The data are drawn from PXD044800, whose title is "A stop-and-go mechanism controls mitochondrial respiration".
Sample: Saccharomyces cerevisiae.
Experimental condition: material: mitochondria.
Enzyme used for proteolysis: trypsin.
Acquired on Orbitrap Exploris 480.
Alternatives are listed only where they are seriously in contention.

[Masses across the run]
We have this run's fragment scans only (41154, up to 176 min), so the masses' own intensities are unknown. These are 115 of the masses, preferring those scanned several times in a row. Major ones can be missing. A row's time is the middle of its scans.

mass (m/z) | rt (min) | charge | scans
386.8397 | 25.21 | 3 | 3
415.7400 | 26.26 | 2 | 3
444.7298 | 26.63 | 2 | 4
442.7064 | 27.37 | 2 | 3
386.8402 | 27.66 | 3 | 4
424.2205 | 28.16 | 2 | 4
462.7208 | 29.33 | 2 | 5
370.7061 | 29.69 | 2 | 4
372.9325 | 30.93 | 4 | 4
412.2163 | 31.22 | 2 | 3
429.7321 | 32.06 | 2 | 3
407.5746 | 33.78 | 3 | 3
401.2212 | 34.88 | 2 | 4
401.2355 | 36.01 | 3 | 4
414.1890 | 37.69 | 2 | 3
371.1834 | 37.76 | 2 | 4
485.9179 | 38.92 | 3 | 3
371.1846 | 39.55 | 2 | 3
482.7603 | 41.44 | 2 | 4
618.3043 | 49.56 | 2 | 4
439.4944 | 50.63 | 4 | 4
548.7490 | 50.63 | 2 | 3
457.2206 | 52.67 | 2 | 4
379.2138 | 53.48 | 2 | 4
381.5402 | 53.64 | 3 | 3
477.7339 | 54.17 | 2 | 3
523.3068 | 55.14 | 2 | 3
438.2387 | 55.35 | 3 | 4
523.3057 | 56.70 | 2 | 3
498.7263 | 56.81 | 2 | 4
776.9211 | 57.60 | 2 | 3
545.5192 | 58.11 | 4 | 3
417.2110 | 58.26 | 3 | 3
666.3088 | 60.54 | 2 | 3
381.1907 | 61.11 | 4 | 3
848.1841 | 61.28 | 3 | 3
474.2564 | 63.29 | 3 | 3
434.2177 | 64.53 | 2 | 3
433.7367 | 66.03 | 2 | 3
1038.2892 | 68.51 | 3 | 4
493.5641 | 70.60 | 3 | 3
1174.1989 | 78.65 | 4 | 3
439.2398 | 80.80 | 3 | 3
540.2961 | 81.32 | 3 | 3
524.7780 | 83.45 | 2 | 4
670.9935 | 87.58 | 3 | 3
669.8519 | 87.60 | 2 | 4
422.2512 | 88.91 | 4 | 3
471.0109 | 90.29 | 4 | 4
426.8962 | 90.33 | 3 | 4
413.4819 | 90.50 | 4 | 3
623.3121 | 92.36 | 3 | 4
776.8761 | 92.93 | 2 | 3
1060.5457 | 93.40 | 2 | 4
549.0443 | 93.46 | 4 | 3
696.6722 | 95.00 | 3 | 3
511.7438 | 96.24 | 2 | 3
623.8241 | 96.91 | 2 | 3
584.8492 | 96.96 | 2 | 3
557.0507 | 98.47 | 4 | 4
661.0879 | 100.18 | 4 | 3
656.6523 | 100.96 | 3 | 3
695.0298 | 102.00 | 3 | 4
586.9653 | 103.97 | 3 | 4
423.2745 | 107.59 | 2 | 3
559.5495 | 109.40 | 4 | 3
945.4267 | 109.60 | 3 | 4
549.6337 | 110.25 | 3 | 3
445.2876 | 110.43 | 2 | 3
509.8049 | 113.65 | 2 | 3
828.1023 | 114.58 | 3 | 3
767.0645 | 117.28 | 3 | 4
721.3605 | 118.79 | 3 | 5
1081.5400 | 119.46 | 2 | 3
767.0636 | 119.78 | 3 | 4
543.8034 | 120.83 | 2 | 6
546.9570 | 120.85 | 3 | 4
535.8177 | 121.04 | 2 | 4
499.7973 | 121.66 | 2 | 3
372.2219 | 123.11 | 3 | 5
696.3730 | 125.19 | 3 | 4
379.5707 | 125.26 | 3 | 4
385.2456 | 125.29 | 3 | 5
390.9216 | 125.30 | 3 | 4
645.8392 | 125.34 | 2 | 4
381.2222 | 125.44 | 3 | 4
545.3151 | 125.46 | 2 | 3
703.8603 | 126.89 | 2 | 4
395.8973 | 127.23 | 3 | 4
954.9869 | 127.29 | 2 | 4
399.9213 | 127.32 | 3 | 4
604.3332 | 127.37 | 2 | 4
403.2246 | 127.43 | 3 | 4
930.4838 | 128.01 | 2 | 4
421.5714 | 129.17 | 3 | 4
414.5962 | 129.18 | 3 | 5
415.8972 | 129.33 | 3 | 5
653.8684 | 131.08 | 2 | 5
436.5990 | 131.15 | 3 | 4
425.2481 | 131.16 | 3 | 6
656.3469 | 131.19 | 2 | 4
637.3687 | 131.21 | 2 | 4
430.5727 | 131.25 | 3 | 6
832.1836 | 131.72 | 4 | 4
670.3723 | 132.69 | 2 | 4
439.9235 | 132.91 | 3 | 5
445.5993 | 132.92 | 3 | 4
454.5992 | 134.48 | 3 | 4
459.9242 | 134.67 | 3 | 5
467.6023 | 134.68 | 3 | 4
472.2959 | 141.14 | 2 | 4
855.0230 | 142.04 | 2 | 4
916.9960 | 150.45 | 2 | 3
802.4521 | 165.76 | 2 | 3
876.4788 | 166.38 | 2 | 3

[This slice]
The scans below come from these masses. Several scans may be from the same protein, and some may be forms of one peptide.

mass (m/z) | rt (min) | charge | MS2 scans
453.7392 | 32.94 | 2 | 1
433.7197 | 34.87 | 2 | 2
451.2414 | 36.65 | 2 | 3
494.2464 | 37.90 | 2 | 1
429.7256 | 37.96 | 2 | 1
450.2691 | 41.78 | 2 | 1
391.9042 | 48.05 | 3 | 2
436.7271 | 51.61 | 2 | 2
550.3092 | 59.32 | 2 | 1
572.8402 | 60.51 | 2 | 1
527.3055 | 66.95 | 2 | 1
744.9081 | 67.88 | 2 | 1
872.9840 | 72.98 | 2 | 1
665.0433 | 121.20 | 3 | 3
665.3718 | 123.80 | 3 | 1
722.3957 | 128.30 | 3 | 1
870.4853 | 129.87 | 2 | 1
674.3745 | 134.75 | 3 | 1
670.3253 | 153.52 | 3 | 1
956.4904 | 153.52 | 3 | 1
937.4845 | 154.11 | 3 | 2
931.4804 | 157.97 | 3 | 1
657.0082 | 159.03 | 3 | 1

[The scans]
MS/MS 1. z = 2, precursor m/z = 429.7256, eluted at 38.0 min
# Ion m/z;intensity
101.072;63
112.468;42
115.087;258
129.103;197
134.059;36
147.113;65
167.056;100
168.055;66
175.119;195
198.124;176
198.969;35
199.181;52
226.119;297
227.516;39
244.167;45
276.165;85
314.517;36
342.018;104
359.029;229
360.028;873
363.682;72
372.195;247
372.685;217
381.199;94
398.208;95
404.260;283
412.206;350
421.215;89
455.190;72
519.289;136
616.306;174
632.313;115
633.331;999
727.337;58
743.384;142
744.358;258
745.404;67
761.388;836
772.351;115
Possible peptides:
* PQNDKTR (prob. 99%)
From: Small ribosomal subunit protein bS1m (MRP51, Q02950)
Annotated peaks:
m/z 101.072: immonium Q
m/z 175.119: y1+
m/z 198.124: a2+
m/z 226.119: b2+
m/z 276.165: y2+
m/z 372.195: y6-H2O++
m/z 372.685: y6-NH3++
m/z 381.199: y6++
m/z 404.260: y3+
m/z 421.215: parent-NH3++
m/z 455.190: b4+
m/z 519.289: y4+
m/z 616.306: y5-NH3+
m/z 633.331: y5+
m/z 743.384: y6-H2O+
m/z 744.358: y6-NH3+
m/z 761.388: y6+

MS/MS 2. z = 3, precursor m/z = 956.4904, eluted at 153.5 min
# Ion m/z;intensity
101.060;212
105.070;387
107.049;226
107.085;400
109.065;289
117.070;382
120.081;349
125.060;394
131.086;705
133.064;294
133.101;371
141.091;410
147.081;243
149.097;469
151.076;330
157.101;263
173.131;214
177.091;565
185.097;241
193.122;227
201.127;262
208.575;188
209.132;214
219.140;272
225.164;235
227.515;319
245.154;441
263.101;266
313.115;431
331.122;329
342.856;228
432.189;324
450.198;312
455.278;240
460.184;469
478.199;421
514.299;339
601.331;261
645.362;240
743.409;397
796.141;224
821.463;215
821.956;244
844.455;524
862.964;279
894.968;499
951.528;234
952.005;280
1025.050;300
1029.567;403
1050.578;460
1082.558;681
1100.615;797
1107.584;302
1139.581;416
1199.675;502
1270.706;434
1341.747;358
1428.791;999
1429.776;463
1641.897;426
Possible peptides:
* ESNFLIDFLM[Oxidation]GGVSAAVAK[Carbamidomethyl]TAASPIER (prob. 90%)
From: ADP,ATP carrier protein 2 (PET9, P18239)
Annotated peaks:
m/z 120.081: immonium F
m/z 263.101: int. DF
m/z 313.115: b3-H2O+
m/z 331.122: b3+
m/z 450.198: a4+
m/z 460.184: b4-H2O+
m/z 478.199: b4+
m/z 514.299: y4+
m/z 601.331: y5+
m/z 743.409: y7+
m/z 821.463: y17++
m/z 844.455: y8+
m/z 862.964: y18-CH4SO++
m/z 894.968: y18++
m/z 951.528: y19++
m/z 1025.050: y20++
m/z 1029.567: y9+
m/z 1082.558: y21++
m/z 1100.615: y10+
m/z 1199.675: y11+
m/z 1270.706: y12+
m/z 1341.747: y13+
m/z 1428.791: y14+
m/z 1641.897: y17+

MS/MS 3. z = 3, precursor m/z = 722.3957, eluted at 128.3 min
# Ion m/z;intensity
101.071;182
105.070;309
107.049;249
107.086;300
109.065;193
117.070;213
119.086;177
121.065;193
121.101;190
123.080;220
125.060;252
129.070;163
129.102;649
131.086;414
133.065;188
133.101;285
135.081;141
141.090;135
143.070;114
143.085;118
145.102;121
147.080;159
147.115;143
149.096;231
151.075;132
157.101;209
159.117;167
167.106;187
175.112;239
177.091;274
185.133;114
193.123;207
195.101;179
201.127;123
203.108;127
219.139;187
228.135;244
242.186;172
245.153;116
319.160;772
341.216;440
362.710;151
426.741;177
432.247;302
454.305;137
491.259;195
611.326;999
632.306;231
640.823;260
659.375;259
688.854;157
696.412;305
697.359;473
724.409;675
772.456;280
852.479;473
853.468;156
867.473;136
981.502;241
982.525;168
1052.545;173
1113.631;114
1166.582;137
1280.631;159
Possible peptides:
* RPSVGNIQEANNLLNIIKGN[Deamidated] (prob. 95%)
From: Small ribosomal subunit protein bS1m (MRP51, Q02950)
Annotated peaks:
m/z 101.071: immonium Q
m/z 228.135: int. NI
m/z 242.186: int. IK
m/z 319.160: y3+
m/z 341.216: int. NLL
m/z 362.710: b7++
m/z 426.741: b8++
m/z 432.247: y4+
m/z 454.305: int. LLNI
m/z 491.259: b9++
m/z 611.326: b6+
m/z 632.306: b12-NH3++
m/z 640.823: b12++
m/z 659.375: y6+
m/z 688.854: b13-NH3++
m/z 696.412: a7+
m/z 697.359: b13++
m/z 724.409: b7+
m/z 772.456: y7+
m/z 852.479: b8+
m/z 867.473: b16++
m/z 981.502: b9+
m/z 1052.545: b10+
m/z 1113.631: y10+
m/z 1166.582: b11+
m/z 1280.631: b12+

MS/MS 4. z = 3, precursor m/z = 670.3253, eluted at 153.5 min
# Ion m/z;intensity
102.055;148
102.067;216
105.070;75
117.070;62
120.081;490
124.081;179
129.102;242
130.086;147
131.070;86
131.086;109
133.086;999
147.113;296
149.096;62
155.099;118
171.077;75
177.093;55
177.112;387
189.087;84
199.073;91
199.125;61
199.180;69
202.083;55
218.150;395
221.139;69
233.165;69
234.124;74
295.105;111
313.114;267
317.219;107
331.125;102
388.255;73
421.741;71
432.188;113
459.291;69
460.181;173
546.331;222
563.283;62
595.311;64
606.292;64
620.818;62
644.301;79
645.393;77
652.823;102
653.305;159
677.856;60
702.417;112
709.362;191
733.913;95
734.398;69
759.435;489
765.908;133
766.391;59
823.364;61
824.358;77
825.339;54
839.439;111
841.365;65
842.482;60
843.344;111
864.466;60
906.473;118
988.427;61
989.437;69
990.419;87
Possible peptides:
* ESNFLIDFLM[Oxidation]GGVSAAVAK, carrying an aluminium ion in place of three protons (+23.958 Da) at an undetermined site (prob. 90%)
From: ADP,ATP carrier protein 2 (PET9, P18239)
Annotated peaks:
m/z 102.055: a1+
m/z 120.081: immonium F
m/z 129.102: y1-H2O+
m/z 130.086: y1-NH3+
m/z 147.113: y1+
m/z 189.087: a2+
m/z 199.073: b2-H2O+
m/z 202.083: int. SN
m/z 218.150: y2+
m/z 313.114: b3-H2O+
m/z 317.219: y3+
m/z 331.125: b3+
m/z 388.255: y4+
m/z 459.291: y5+
m/z 460.181: b4-H2O+
m/z 546.331: y6+
m/z 644.301: y13-H2O++
m/z 645.393: y7+
m/z 653.305: y13++
m/z 702.417: y8+
m/z 734.398: y15-CH4SO++
m/z 759.435: y9+
m/z 766.391: y15++
m/z 825.339: b7-H2O+
m/z 843.344: b7+
m/z 906.473: y10+
m/z 990.419: b8+

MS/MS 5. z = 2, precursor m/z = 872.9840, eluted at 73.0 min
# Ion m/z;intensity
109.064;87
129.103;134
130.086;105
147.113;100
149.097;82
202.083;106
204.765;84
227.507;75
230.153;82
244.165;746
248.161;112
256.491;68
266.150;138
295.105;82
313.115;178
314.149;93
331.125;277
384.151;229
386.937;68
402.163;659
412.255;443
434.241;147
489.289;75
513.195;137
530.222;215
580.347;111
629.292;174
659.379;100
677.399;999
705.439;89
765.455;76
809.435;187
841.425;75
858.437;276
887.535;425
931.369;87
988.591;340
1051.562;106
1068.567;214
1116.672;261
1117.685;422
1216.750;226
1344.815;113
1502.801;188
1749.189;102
Possible peptides:
* [Acetyl]-SSNAQVKTPLPPAPAPK (prob. 99%)
From: ADP,ATP carrier protein 2 (PET9, P18239)
Annotated peaks:
m/z 129.103: y1-H2O+
m/z 130.086: y1-NH3+
m/z 147.113: y1+
m/z 202.083: int. SN
m/z 230.153: int. KT
m/z 244.165: y2+
m/z 266.150: int. PPA
m/z 313.115: b3-H2O+
m/z 314.149: int. NAQ
m/z 331.125: b3+
m/z 384.151: b4-H2O+
m/z 402.163: b4+
m/z 412.255: y4+
m/z 434.241: int. PPAPA
m/z 513.195: b5-NH3+
m/z 530.222: b5+
m/z 580.347: y6+
m/z 629.292: b6+
m/z 677.399: y7+
m/z 858.437: b8+
m/z 887.535: y9+
m/z 988.591: y10+
m/z 1068.567: b10+
m/z 1116.672: y11+

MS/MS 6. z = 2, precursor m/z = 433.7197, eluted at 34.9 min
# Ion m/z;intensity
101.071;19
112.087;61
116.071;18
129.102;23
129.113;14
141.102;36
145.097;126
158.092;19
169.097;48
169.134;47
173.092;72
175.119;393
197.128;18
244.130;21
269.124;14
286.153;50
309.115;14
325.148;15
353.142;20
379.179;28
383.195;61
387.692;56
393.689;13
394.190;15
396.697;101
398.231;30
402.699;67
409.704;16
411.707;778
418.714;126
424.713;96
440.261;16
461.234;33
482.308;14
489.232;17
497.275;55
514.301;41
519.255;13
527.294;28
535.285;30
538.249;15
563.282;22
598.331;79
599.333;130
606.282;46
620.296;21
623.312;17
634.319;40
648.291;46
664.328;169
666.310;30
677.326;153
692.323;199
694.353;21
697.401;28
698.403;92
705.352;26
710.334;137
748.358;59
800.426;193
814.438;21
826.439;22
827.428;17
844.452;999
Possible peptides: no confident match

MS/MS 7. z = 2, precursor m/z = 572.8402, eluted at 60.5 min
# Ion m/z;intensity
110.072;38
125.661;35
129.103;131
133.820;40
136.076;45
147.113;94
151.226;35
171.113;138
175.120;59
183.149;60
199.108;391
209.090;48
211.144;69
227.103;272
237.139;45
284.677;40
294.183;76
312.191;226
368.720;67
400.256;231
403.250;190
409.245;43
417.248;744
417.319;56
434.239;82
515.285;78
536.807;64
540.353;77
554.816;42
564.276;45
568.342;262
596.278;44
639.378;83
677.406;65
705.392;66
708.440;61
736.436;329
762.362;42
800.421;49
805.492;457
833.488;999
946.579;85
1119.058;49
Possible peptides:
* TPLPPAPAPK[Formyl]K (prob. 90%)
From: ADP,ATP carrier protein 2 (PET9, P18239)
Annotated peaks:
m/z 129.103: y1-H2O+
m/z 147.113: y1+
m/z 171.113: a2+
m/z 183.149: int. PL-CO
m/z 199.108: b2+
m/z 211.144: int. PL
m/z 284.677: y5++
m/z 294.183: b3-H2O+
m/z 312.191: b3+
m/z 368.720: y7++
m/z 400.256: y3+
m/z 409.245: b4+
m/z 417.248: y8++
m/z 434.239: int. PPAPA
m/z 568.342: y5+
m/z 639.378: y6+
m/z 736.436: y7+
m/z 833.488: y8+
m/z 946.579: y9+

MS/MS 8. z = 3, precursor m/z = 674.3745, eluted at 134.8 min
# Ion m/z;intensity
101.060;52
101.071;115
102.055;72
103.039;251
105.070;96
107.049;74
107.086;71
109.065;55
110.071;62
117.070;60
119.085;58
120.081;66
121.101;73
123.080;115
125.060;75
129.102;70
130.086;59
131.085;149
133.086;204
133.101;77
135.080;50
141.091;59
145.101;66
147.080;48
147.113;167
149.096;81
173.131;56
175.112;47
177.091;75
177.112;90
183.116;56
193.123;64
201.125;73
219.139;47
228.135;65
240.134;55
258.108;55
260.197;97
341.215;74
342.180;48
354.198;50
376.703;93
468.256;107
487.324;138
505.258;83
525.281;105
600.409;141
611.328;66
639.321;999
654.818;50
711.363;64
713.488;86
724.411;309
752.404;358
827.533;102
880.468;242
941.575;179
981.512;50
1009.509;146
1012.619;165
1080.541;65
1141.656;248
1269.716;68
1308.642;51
Possible peptides:
* [Formyl]-RPSVGNIQEANNLLNIIK (prob. 65%)
* RPS[Formyl]VGNIQEANNLLNIIK (prob. 15%)
From: Small ribosomal subunit protein bS1m (MRP51, Q02950), if the peptide is right
Annotated peaks, taking the likeliest candidate:
m/z 101.071: immonium Q
m/z 102.055: immonium E
m/z 129.102: y1-H2O+
m/z 130.086: y1-NH3+
m/z 147.113: y1+
m/z 228.135: int. NI
m/z 258.108: int. QE
m/z 260.197: y2+
m/z 342.180: int. NNL
m/z 376.703: b7++
m/z 468.256: b4+
m/z 487.324: y4+
m/z 505.258: b9++
m/z 525.281: b5+
m/z 600.409: y5+
m/z 611.328: a6+
m/z 639.321: b6+
m/z 654.818: b12++
m/z 711.363: b13++
m/z 713.488: y6+
m/z 724.411: a7+
m/z 752.404: b7+
m/z 827.533: y7+
m/z 880.468: b8+
m/z 941.575: y8+
m/z 981.512: a9+
m/z 1009.509: b9+
m/z 1012.619: y9+
m/z 1080.541: b10+
m/z 1141.656: y10+
m/z 1269.716: y11+
m/z 1308.642: b12+

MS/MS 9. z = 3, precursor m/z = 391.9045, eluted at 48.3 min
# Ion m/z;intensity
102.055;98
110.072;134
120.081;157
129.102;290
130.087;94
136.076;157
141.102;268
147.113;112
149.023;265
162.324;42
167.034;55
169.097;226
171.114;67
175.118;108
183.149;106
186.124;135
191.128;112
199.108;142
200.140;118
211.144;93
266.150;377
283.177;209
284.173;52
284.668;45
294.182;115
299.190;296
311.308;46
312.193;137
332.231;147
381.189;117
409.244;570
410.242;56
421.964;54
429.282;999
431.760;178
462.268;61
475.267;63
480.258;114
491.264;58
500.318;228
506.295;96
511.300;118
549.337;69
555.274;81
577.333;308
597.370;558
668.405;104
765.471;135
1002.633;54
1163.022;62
Compared with scan 7, the neutral mass is about 29.03 Da heavier. Recurring here: scan 7's b2+, b3+, b4+ and y1+. Moved by the same mass, divided by the ion's charge: scan 7's y3+ to 429.282, y5+ to 597.370, y5++ to 299.190, y6+ to 668.405, y8++ to 431.760.
Possible peptides:
* TPLPPAPAPK[Carbamidomethyl]K (prob. 90%)
From: ADP,ATP carrier protein 2 (PET9, P18239)
Annotated peaks:
m/z 129.102: y1-H2O+
m/z 130.087: y1-NH3+
m/z 141.102: int. PA-CO
m/z 147.113: y1+
m/z 169.097: int. PA
m/z 171.114: a2+
m/z 183.149: int. PL-CO
m/z 199.108: b2+
m/z 211.144: int. PL
m/z 266.150: int. PPA
m/z 283.177: int. PK[Carbamidomethyl]
m/z 294.182: b3-H2O+
m/z 299.190: y5++
m/z 312.193: b3+
m/z 332.231: y2+
m/z 409.244: b4+
m/z 429.282: y3+
m/z 431.760: y8++
m/z 500.318: y4+
m/z 506.295: b5+
m/z 549.337: a6+
m/z 577.333: b6+
m/z 597.370: y5+
m/z 668.405: y6+

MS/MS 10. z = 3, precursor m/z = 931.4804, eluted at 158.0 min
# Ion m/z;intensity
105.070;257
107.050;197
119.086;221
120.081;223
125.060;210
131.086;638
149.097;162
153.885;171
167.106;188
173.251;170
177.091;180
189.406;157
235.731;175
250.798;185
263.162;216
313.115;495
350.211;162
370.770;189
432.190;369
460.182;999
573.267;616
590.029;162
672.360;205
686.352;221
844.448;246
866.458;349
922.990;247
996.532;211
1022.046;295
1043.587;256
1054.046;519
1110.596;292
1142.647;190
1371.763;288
Possible peptides:
* [Glu->pyro-Glu]-ESNFLIDFLM[Oxidation]GGVSAAVAKTAASPIER (prob. 40%)
From: ADP,ATP carrier protein 2 (PET9, P18239), if the peptide is right
Annotated peaks:
m/z 120.081: immonium F
m/z 313.115: b3+
m/z 432.190: a4+
m/z 460.182: b4+
m/z 573.267: b5+
m/z 672.360: y6+
m/z 686.352: b6+
m/z 844.448: y8+
m/z 866.458: y18++
m/z 922.990: y19++
m/z 996.532: y20++
m/z 1022.046: y21-CH4SO++
m/z 1043.587: y10+
m/z 1054.046: y21++
m/z 1110.596: y22++
m/z 1142.647: y11+
m/z 1371.763: y14+

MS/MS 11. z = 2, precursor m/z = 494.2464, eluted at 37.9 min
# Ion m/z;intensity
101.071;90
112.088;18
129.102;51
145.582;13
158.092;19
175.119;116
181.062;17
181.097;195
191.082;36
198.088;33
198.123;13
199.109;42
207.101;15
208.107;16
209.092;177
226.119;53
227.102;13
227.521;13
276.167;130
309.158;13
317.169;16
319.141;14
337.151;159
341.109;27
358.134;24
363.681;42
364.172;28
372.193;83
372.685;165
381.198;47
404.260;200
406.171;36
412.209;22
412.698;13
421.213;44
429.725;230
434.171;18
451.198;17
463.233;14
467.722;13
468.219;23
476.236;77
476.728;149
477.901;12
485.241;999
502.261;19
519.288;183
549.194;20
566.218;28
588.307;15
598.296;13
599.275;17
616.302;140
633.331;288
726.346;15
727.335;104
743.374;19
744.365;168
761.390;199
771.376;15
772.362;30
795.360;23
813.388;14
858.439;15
Compared with scan 1, this peptide measures about 129.04 Da heavier. The peaks in common include that scan's y1+, y2+, y3+, y4+, y5+, y6+ and y6++.
Possible peptides:
* EPQNDKTR (prob. 99%)
From: Small ribosomal subunit protein bS1m (MRP51, Q02950)
Annotated peaks:
m/z 101.071: immonium Q
m/z 112.088: immonium R-NH3
m/z 158.092: y1-NH3+
m/z 175.119: y1+
m/z 198.123: int. PQ-CO
m/z 199.109: a2+
m/z 209.092: b2-H2O+
m/z 226.119: int. PQ
m/z 227.102: b2+
m/z 276.167: y2+
m/z 317.169: y5++
m/z 337.151: b3-H2O+
m/z 358.134: int. QND
m/z 372.193: y6-H2O++
m/z 372.685: y6-NH3++
m/z 381.198: y6++
m/z 404.260: y3+
m/z 421.213: y7-NH3++
m/z 429.725: y7++
m/z 451.198: b4-H2O+
m/z 485.241: parent-H2O++
m/z 502.261: y4-NH3+
m/z 519.288: y4+
m/z 566.218: b5-H2O+
m/z 616.302: y5-NH3+
m/z 633.331: y5+
m/z 743.374: y6-H2O+
m/z 744.365: y6-NH3+
m/z 761.390: y6+
m/z 795.360: b7-H2O+
m/z 858.439: y7+

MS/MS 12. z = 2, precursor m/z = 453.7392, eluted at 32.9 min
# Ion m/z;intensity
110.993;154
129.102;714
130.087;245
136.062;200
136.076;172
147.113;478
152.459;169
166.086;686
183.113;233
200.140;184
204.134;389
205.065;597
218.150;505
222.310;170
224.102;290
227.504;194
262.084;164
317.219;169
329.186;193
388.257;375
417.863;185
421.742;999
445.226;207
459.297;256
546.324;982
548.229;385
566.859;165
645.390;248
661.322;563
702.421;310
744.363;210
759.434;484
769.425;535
Compared with scan 4, the neutral mass is about 1102.49 Da lighter. Shared peaks include scan 4's y2+, y3+, y4+, y5+, y6+, y7+, y8+ and y9+.
Possible peptides:
* M[Oxidation]GGVSAAVAK (prob. 99%)
From: ADP,ATP carrier protein 2 (PET9, P18239)
Annotated peaks:
m/z 129.102: y1-H2O+
m/z 130.087: y1-NH3+
m/z 147.113: y1+
m/z 200.140: y2-H2O+
m/z 205.065: b2+
m/z 218.150: y2+
m/z 262.084: b3+
m/z 317.219: y3+
m/z 329.186: int. VSAA
m/z 388.257: y4+
m/z 421.742: parent-CH4SO++
m/z 445.226: parent-NH3++
m/z 459.297: y5+
m/z 546.324: y6+
m/z 645.390: y7+
m/z 702.421: y8+
m/z 759.434: y9+

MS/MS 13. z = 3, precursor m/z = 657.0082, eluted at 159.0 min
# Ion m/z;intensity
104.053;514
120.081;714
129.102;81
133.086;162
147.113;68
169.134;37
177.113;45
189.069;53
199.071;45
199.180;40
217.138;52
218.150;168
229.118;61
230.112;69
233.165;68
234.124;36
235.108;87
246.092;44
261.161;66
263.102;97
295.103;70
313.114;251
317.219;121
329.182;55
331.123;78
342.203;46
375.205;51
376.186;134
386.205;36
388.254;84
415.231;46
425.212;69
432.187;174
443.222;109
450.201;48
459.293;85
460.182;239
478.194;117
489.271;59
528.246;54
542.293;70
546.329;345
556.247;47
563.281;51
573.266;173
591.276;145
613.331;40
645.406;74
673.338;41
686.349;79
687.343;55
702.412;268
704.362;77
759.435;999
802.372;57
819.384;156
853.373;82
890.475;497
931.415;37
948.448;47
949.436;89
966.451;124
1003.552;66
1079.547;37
Against scan 4, this peptide measures about 39.95 Da lighter. The peaks in common include scan 4's y1+, y2+, y3+, y4+, y5+, y6+, y8+ and y9+.
Possible peptides:
* ESNFLIDFLMGGVSAAVAK (prob. 99%)
From: ADP,ATP carrier protein 2 (PET9, P18239)
Annotated peaks:
m/z 104.053: immonium M
m/z 120.081: immonium F
m/z 129.102: y1-H2O+
m/z 147.113: y1+
m/z 189.069: int. MG
m/z 199.071: b2-H2O+
m/z 218.150: y2+
m/z 229.118: int. ID
m/z 230.112: int. SAA
m/z 233.165: int. FL-CO
m/z 235.108: int. DF-CO
m/z 246.092: int. MGG
m/z 261.161: int. FL
m/z 263.102: int. DF
m/z 313.114: b3-H2O+
m/z 317.219: y3+
m/z 329.182: int. VSAA
m/z 331.123: b3+
m/z 342.203: int. LID
m/z 375.205: int. NFL
m/z 376.186: int. IDF
m/z 388.254: y4+
m/z 450.201: a4+
m/z 459.293: y5+
m/z 460.182: b4-H2O+
m/z 478.194: b4+
m/z 489.271: int. FLID
m/z 546.329: y6+
m/z 563.281: a5+
m/z 573.266: b5-H2O+
m/z 591.276: b5+
m/z 686.349: b6-H2O+
m/z 687.343: b6-NH3+
m/z 702.412: y8+
m/z 704.362: b6+
m/z 759.435: y9+
m/z 802.372: b7-NH3+
m/z 819.384: b7+
m/z 890.475: y10+
m/z 948.448: b8-H2O+
m/z 949.436: b8-NH3+
m/z 966.451: b8+
m/z 1003.552: y11+
m/z 1079.547: b9+

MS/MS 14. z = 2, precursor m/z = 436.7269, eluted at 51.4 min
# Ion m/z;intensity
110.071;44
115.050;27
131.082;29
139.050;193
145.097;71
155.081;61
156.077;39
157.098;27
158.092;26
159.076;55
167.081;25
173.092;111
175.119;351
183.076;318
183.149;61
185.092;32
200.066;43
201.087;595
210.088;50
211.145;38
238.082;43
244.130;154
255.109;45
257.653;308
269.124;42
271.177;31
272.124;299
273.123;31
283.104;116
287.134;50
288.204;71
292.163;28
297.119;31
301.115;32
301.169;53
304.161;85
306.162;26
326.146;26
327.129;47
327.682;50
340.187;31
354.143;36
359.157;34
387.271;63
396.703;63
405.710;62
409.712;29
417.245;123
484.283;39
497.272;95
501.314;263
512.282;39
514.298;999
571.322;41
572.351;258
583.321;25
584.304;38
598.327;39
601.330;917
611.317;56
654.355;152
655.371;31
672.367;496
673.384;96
Possible peptides:
* [Formyl]-TAASPIER (prob. 85%)
From: ADP,ATP carrier protein 2 (PET9, P18239) (or a close relative)
Annotated peaks:
m/z 131.082: int. AS-CO
m/z 157.098: int. SP-CO
m/z 158.092: y1-NH3+
m/z 159.076: int. AS
m/z 167.081: int. SP-H2O
m/z 173.092: a2+
m/z 175.119: y1+
m/z 183.076: b2-H2O+
m/z 183.149: int. PI-CO
m/z 185.092: int. SP
m/z 201.087: b2+
m/z 211.145: int. PI
m/z 244.130: a3+
m/z 257.653: y4++
m/z 272.124: b3+
m/z 287.134: y2-NH3+
m/z 292.163: y5-H2O++
m/z 301.169: y5++
m/z 304.161: y2+
m/z 327.682: y6-H2O++
m/z 340.187: int. PIE
m/z 359.157: b4+
m/z 417.245: y3+
m/z 497.272: y4-NH3+
m/z 514.298: y4+
m/z 583.321: y5-H2O+
m/z 584.304: y5-NH3+
m/z 601.330: y5+
m/z 654.355: y6-H2O+
m/z 672.367: y6+

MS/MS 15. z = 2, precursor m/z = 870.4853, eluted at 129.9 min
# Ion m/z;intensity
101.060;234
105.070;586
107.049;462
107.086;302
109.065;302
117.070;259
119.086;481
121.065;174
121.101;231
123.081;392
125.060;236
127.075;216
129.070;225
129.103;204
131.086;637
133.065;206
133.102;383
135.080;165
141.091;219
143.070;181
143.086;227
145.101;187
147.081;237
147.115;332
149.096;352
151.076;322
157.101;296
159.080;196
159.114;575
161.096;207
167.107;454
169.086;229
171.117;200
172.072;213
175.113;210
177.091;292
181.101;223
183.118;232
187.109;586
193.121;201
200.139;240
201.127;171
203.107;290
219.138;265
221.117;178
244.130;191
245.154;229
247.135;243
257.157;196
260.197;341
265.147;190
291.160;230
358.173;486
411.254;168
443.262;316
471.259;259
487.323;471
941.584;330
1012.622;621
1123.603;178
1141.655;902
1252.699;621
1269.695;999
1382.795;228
Possible peptides:
* SVGNIQEANNLLNIIK (prob. 99%)
From: Small ribosomal subunit protein bS1m (MRP51, Q02950)
Annotated peaks:
m/z 129.103: y1-H2O+
m/z 147.115: y1+
m/z 159.114: a2+
m/z 187.109: b2+
m/z 244.130: b3+
m/z 260.197: y2+
m/z 358.173: b4+
m/z 443.262: a5+
m/z 471.259: b5+
m/z 487.323: y4+
m/z 941.584: y8+
m/z 1012.622: y9+
m/z 1141.655: y10+
m/z 1252.699: y11-NH3+
m/z 1269.695: y11+
m/z 1382.795: y12+

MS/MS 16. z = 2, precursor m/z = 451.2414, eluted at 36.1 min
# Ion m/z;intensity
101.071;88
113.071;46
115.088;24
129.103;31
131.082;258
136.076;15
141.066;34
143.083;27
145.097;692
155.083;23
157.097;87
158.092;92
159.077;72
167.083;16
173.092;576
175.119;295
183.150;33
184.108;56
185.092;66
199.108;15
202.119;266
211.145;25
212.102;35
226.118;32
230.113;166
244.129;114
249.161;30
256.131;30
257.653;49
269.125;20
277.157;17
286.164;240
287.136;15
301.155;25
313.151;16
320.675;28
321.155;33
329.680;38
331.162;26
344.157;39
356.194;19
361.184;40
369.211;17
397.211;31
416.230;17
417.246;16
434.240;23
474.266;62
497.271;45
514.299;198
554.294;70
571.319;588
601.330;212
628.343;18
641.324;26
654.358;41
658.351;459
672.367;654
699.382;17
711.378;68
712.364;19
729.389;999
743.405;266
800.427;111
Possible peptides:
* TAASPIE[Carbamidomethyl]R (prob. 90%)
From: ADP,ATP carrier protein 2 (PET9, P18239) (or a close relative)
Annotated peaks:
m/z 115.088: int. AA-CO
m/z 131.082: int. AS-CO
m/z 141.066: int. AS-H2O
m/z 143.083: int. AA
m/z 145.097: a2+
m/z 155.083: b2-H2O+
m/z 157.097: int. SP-CO
m/z 158.092: y1-NH3+
m/z 159.077: int. AS
m/z 167.083: int. SP-H2O
m/z 173.092: b2+
m/z 175.119: y1+
m/z 183.150: int. PI-CO
m/z 185.092: int. SP
m/z 211.145: int. PI
m/z 212.102: int. AAS-H2O
m/z 226.118: b3-H2O+
m/z 230.113: int. AAS
m/z 244.129: b3+
m/z 256.131: int. ASP
m/z 277.157: y4-H2O++
m/z 286.164: y4++
m/z 313.151: b4-H2O+
m/z 320.675: y5-H2O++
m/z 329.680: y5++
m/z 331.162: b4+
m/z 344.157: y2-NH3+
m/z 356.194: y6-H2O++
m/z 361.184: y2+
m/z 369.211: int. ASPI
m/z 397.211: int. PIE[Carbamidomethyl]
m/z 474.266: y3+
m/z 554.294: y4-NH3+
m/z 571.319: y4+
m/z 641.324: y5-NH3+
m/z 658.351: y5+
m/z 711.378: y6-H2O+
m/z 712.364: y6-NH3+
m/z 729.389: y6+
m/z 800.427: y7+

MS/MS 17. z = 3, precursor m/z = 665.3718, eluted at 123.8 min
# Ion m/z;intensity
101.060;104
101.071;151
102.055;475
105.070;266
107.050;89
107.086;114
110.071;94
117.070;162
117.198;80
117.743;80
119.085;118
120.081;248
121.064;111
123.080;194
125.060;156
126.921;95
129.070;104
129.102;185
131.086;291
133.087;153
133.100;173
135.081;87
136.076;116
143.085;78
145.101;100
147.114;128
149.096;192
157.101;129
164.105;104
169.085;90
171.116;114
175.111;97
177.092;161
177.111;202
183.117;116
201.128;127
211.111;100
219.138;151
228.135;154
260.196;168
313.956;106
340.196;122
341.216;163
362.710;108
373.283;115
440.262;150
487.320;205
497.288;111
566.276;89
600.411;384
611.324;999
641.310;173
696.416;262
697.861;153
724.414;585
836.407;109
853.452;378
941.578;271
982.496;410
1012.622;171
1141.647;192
Against scan 3, the neutral mass is about 171.07 Da lighter. Shared peaks include that scan's b6+, b7+ and b7++.
Possible peptides:
* RPSVGNIQ[Deamidated]EANNLLNIIK (prob. 99%)
From: Small ribosomal subunit protein bS1m (MRP51, Q02950)
Annotated peaks:
m/z 102.055: immonium E
m/z 129.102: y1-H2O+
m/z 147.114: y1+
m/z 228.135: int. NI
m/z 260.196: y2+
m/z 341.216: int. NLL
m/z 362.710: b7++
m/z 373.283: y3+
m/z 440.262: b4+
m/z 487.320: y4+
m/z 497.288: b5+
m/z 600.411: y5+
m/z 611.324: b6+
m/z 641.310: b12++
m/z 696.416: a7+
m/z 697.861: b13++
m/z 724.414: b7+
m/z 853.452: b8+
m/z 941.578: y8+
m/z 982.496: b9+
m/z 1012.622: y9+
m/z 1141.647: y10+

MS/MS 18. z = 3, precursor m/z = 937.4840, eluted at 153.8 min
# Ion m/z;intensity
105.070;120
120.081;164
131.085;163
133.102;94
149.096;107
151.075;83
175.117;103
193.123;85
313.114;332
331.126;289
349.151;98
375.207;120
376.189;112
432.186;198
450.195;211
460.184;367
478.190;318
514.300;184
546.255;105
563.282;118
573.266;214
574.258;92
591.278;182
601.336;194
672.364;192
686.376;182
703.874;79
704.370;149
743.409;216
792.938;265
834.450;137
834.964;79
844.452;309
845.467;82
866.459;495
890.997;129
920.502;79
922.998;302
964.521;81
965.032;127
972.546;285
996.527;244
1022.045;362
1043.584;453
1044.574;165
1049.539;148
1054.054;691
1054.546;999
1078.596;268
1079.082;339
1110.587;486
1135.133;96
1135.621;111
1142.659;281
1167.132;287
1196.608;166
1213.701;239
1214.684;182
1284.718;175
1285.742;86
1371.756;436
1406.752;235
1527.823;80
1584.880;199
Compared with scan 2, the neutral mass is about 57.02 Da lighter. Shared peaks include scan 2's b3+, b4+, y4+, y5+, y7+ and y8+. Shifted by that mass: scan 2's y9+ to 972.546, y10+ to 1043.584, y11+ to 1142.659, y12+ to 1213.701, y13+ to 1284.718.
Possible peptides:
* ESNFLIDFLM[Oxidation]GGVSAAVAKTAASPIER (prob. 99%)
From: ADP,ATP carrier protein 2 (PET9, P18239)
Annotated peaks:
m/z 120.081: immonium F
m/z 175.117: y1+
m/z 313.114: b3-H2O+
m/z 331.126: b3+
m/z 349.151: int. SNF
m/z 376.189: int. IDF
m/z 450.195: a4+
m/z 460.184: b4-H2O+
m/z 478.190: b4+
m/z 514.300: y4+
m/z 563.282: a5+
m/z 573.266: b5-H2O+
m/z 574.258: b5-NH3+
m/z 591.278: b5+
m/z 601.336: y5+
m/z 672.364: y6+
m/z 686.376: y14++
m/z 704.370: b6+
m/z 743.409: y7+
m/z 792.938: y17++
m/z 844.452: y8+
m/z 866.459: y18++
m/z 890.997: y19-CH4SO++
m/z 922.998: y19++
m/z 972.546: y9+
m/z 996.527: y20++
m/z 1022.045: y21-CH4SO++
m/z 1043.584: y10+
m/z 1054.054: y21++
m/z 1078.596: y22-CH4SO++
m/z 1110.587: y22++
m/z 1135.133: y23-CH4SO++
m/z 1142.659: y11+
m/z 1167.132: y23++
m/z 1213.701: y12+
m/z 1284.718: y13+
m/z 1371.756: y14+
m/z 1527.823: y16+
m/z 1584.880: y17+

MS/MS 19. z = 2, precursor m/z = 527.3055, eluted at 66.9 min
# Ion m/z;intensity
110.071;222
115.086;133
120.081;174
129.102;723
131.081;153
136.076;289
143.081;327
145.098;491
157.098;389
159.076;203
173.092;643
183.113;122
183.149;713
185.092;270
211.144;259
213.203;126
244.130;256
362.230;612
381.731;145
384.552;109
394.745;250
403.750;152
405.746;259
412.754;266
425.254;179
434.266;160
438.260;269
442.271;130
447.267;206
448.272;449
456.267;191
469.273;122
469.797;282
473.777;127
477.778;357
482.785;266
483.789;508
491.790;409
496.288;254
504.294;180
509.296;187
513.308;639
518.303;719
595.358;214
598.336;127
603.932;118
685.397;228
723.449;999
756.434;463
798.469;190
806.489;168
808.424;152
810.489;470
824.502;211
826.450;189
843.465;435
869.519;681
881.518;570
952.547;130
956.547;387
Possible peptides: no confident match

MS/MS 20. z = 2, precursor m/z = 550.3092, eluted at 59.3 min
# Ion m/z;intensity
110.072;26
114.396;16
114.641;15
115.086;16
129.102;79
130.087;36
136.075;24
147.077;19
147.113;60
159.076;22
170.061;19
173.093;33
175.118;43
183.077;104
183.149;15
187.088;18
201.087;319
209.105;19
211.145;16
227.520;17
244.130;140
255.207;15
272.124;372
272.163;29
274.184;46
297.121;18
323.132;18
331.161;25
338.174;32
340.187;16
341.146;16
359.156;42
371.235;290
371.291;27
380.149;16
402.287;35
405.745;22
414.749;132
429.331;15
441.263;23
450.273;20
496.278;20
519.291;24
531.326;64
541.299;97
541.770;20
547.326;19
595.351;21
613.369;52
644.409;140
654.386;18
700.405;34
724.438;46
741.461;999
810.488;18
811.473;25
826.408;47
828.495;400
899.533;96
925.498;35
Compared with scan 14, the neutral mass is about 227.16 Da heavier. Recurring here: scan 14's b2+, b3+ and b4+. Moved by the same mass, divided by the ion's charge: scan 14's y1+ to 402.287 (y3+ here), y2+ to 531.326 (y4+ here), y3+ to 644.409 (y5+ here), y4+ to 741.461 (y6+ here), y4++ to 371.235 (y6++ here).
Possible peptides:
* [Formyl]-TAASPIERVK (prob. 90%)
From: ADP,ATP carrier protein 2 (PET9, P18239) (or a close relative)
Annotated peaks:
m/z 129.102: y1-H2O+
m/z 130.087: y1-NH3+
m/z 147.113: y1+
m/z 159.076: int. AS
m/z 173.093: a2+
m/z 183.077: b2-H2O+
m/z 183.149: int. PI-CO
m/z 201.087: b2+
m/z 211.145: int. PI
m/z 244.130: a3+
m/z 272.124: b3+
m/z 331.161: a4+
m/z 340.187: int. PIE
m/z 341.146: b4-H2O+
m/z 359.156: b4+
m/z 371.235: y6++
m/z 402.287: y3+
m/z 405.745: y7-H2O++
m/z 414.749: y7++
m/z 441.263: y8-H2O++
m/z 450.273: y8++
m/z 531.326: y4+
m/z 541.299: parent-H2O++
m/z 644.409: y5+
m/z 724.438: y6-NH3+
m/z 741.461: y6+
m/z 810.488: y7-H2O+
m/z 811.473: y7-NH3+
m/z 828.495: y7+
m/z 899.533: y8+

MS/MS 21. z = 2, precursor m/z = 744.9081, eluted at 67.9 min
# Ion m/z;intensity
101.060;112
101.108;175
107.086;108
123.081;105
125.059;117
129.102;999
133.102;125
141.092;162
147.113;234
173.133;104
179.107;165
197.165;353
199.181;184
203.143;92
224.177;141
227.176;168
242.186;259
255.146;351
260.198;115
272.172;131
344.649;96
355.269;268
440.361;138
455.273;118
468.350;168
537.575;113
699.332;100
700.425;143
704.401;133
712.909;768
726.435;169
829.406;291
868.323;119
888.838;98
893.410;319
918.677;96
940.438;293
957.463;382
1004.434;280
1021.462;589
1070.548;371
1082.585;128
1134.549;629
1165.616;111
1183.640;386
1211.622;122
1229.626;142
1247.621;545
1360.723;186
Possible peptides:
* KLLIQNQDEM[Oxidation]LK (prob. 50%)
* KILIQNQDEM[Oxidation]IK (prob. 50%)
From: ADP,ATP carrier protein 2 (PET9, P18239) (or a close relative)
Annotated peaks, taking the likeliest candidate:
m/z 101.108: a1+
m/z 129.102: y1-H2O+
m/z 147.113: y1+
m/z 224.177: b2-H2O+
m/z 242.186: b2+
m/z 260.198: y2+
m/z 355.269: b3+
m/z 440.361: a4+
m/z 468.350: b4+
m/z 712.909: parent-CH4SO++
m/z 829.406: y7-CH4SO+
m/z 893.410: y7+
m/z 957.463: y8-CH4SO+
m/z 1004.434: y8-NH3+
m/z 1021.462: y8+
m/z 1070.548: y9-CH4SO+
m/z 1082.585: b9+
m/z 1134.549: y9+
m/z 1165.616: b10-CH4SO+
m/z 1183.640: y10-CH4SO+
m/z 1211.622: b10-H2O+
m/z 1229.626: b10+
m/z 1247.621: y10+
m/z 1360.723: y11+

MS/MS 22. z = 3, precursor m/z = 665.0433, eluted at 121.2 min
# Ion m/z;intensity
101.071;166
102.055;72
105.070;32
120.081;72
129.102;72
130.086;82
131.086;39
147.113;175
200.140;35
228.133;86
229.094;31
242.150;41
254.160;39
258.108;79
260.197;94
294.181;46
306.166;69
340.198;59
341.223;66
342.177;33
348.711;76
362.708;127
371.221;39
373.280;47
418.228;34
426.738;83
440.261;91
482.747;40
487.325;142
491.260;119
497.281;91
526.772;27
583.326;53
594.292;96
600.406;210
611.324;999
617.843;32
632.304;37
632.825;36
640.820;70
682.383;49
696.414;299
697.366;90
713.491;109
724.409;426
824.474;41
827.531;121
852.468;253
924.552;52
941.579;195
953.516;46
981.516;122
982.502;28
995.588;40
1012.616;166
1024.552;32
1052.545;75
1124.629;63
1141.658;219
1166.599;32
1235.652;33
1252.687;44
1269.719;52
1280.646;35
Compared with scan 17, this peptide measures about 0.99 Da lighter. The peaks in common include that scan's y1+, y2+, y3+, y4+, y5+, y8+, y9+ and y10+. Moved by the same mass, divided by the ion's charge: that scan's b8+ to 852.468, b9+ to 981.516, b12++ to 640.820, b13++ to 697.366.
Possible peptides:
* RPSVGNIQEANNLLNIIK (prob. 99%)
From: Small ribosomal subunit protein bS1m (MRP51, Q02950)
Annotated peaks:
m/z 101.071: immonium Q
m/z 102.055: immonium E
m/z 129.102: y1-H2O+
m/z 130.086: y1-NH3+
m/z 147.113: y1+
m/z 200.140: int. NI-CO
m/z 228.133: int. NI
m/z 229.094: int. NN
m/z 242.150: int. IQ
m/z 254.160: b2+
m/z 258.108: int. QE
m/z 260.197: y2+
m/z 306.166: b6++
m/z 342.177: int. NNL
m/z 362.708: b7++
m/z 373.280: y3+
m/z 418.228: b8-NH3++
m/z 426.738: b8++
m/z 440.261: b4+
m/z 482.747: b9-NH3++
m/z 487.325: y4+
m/z 491.260: b9++
m/z 497.281: b5+
m/z 526.772: b10++
m/z 594.292: b6-NH3+
m/z 600.406: y5+
m/z 611.324: b6+
m/z 632.304: b12-NH3++
m/z 640.820: b12++
m/z 696.414: a7+
m/z 697.366: b13++
m/z 713.491: y6+
m/z 724.409: b7+
m/z 824.474: a8+
m/z 827.531: y7+
m/z 852.468: b8+
m/z 924.552: y8-NH3+
m/z 941.579: y8+
m/z 953.516: a9+
m/z 981.516: b9+
m/z 995.588: y9-NH3+
m/z 1012.616: y9+
m/z 1024.552: a10+
m/z 1052.545: b10+
m/z 1124.629: y10-NH3+
m/z 1141.658: y10+
m/z 1166.599: b11+
m/z 1252.687: y11-NH3+
m/z 1269.719: y11+
m/z 1280.646: b12+

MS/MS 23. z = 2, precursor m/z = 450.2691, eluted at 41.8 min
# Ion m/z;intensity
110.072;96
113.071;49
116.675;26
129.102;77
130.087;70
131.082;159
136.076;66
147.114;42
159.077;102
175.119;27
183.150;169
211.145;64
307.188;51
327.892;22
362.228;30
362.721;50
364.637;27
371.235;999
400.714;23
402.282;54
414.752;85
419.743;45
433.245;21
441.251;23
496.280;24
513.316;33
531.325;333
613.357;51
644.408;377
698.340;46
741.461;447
Compared with scan 20, the neutral mass is about 200.08 Da lighter. The peaks in common include that scan's y1+, y3+, y4+, y5+, y6+, y6++ and y7++. Moved by the same mass: scan 20's b4+ to 159.077 (b2+ here).
Possible peptides:
* ASPIERVK (prob. 99%)
From: ADP,ATP carrier protein 2 (PET9, P18239) (or a close relative)
Annotated peaks:
m/z 129.102: y1-H2O+
m/z 130.087: y1-NH3+
m/z 131.082: a2+
m/z 147.114: y1+
m/z 159.077: b2+
m/z 183.150: int. PI-CO
m/z 211.145: int. PI
m/z 362.228: y6-H2O++
m/z 362.721: y6-NH3++
m/z 371.235: y6++
m/z 402.282: y3+
m/z 414.752: y7++
m/z 513.316: y4-H2O+
m/z 531.325: y4+
m/z 644.408: y5+
m/z 741.461: y6+

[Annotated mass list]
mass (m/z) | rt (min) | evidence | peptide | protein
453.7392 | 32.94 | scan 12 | M[Oxidation]GGVSAAVAK | PET9
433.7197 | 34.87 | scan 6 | unknown | -
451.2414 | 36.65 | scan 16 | TAASPIE[Carbamidomethyl]R | PET9 (or a close relative)
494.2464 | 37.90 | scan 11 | EPQNDKTR | MRP51
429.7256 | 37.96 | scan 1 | PQNDKTR | MRP51
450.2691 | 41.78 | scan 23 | ASPIERVK | PET9 (or a close relative)
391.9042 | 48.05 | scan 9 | TPLPPAPAPK[Carbamidomethyl]K | PET9
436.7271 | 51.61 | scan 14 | [Formyl]-TAASPIER | PET9 (or a close relative)
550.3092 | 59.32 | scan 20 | [Formyl]-TAASPIERVK | PET9 (or a close relative)
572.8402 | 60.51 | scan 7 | TPLPPAPAPK[Formyl]K | PET9
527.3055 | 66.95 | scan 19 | unknown | -
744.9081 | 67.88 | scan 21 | KLLIQNQDEM[Oxidation]LK (I or L uncertain) | PET9 (or a close relative)
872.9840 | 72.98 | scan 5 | [Acetyl]-SSNAQVKTPLPPAPAPK | PET9
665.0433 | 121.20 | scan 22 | RPSVGNIQEANNLLNIIK | MRP51
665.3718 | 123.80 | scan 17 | RPSVGNIQ[Deamidated]EANNLLNIIK | MRP51
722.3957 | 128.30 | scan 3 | RPSVGNIQEANNLLNIIKGN[Deamidated] | MRP51
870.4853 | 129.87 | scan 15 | SVGNIQEANNLLNIIK | MRP51
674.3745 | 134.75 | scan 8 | [Formyl]-RPSVGNIQEANNLLNIIK (uncertain) | MRP51, if the peptide is right
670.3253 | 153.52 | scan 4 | ESNFLIDFLM[Oxidation]GGVSAAVAK and an aluminium ion in place of three protons (+23.958 Da), position not fixed by the fragments | PET9
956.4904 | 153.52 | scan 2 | ESNFLIDFLM[Oxidation]GGVSAAVAK[Carbamidomethyl]TAASPIER | PET9
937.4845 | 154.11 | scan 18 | ESNFLIDFLM[Oxidation]GGVSAAVAKTAASPIER | PET9
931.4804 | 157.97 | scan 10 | [Glu->pyro-Glu]-ESNFLIDFLM[Oxidation]GGVSAAVAKTAASPIER (only a guess) | PET9, if the peptide is right
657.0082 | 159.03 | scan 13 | ESNFLIDFLMGGVSAAVAK | PET9

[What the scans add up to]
- Scans 1, 3, 11, 15, 17 and 22: 5 peptides of Small ribosomal subunit protein bS1m (MRP51, Q02950). These scans cover residues 299-306 and 325-344 of its 344 residues. Scan 8 may belong here too.
- Scans 2, 4, 5, 7, 9, 12, 13, 14, 16, 18, 20, 21 and 23: 9 peptides of ADP,ATP carrier protein 2 (PET9, P18239). These scans cover residues 2-59 of its 318 residues. 4 of the peptides could also come from a close relative. Scan 10 may belong here too.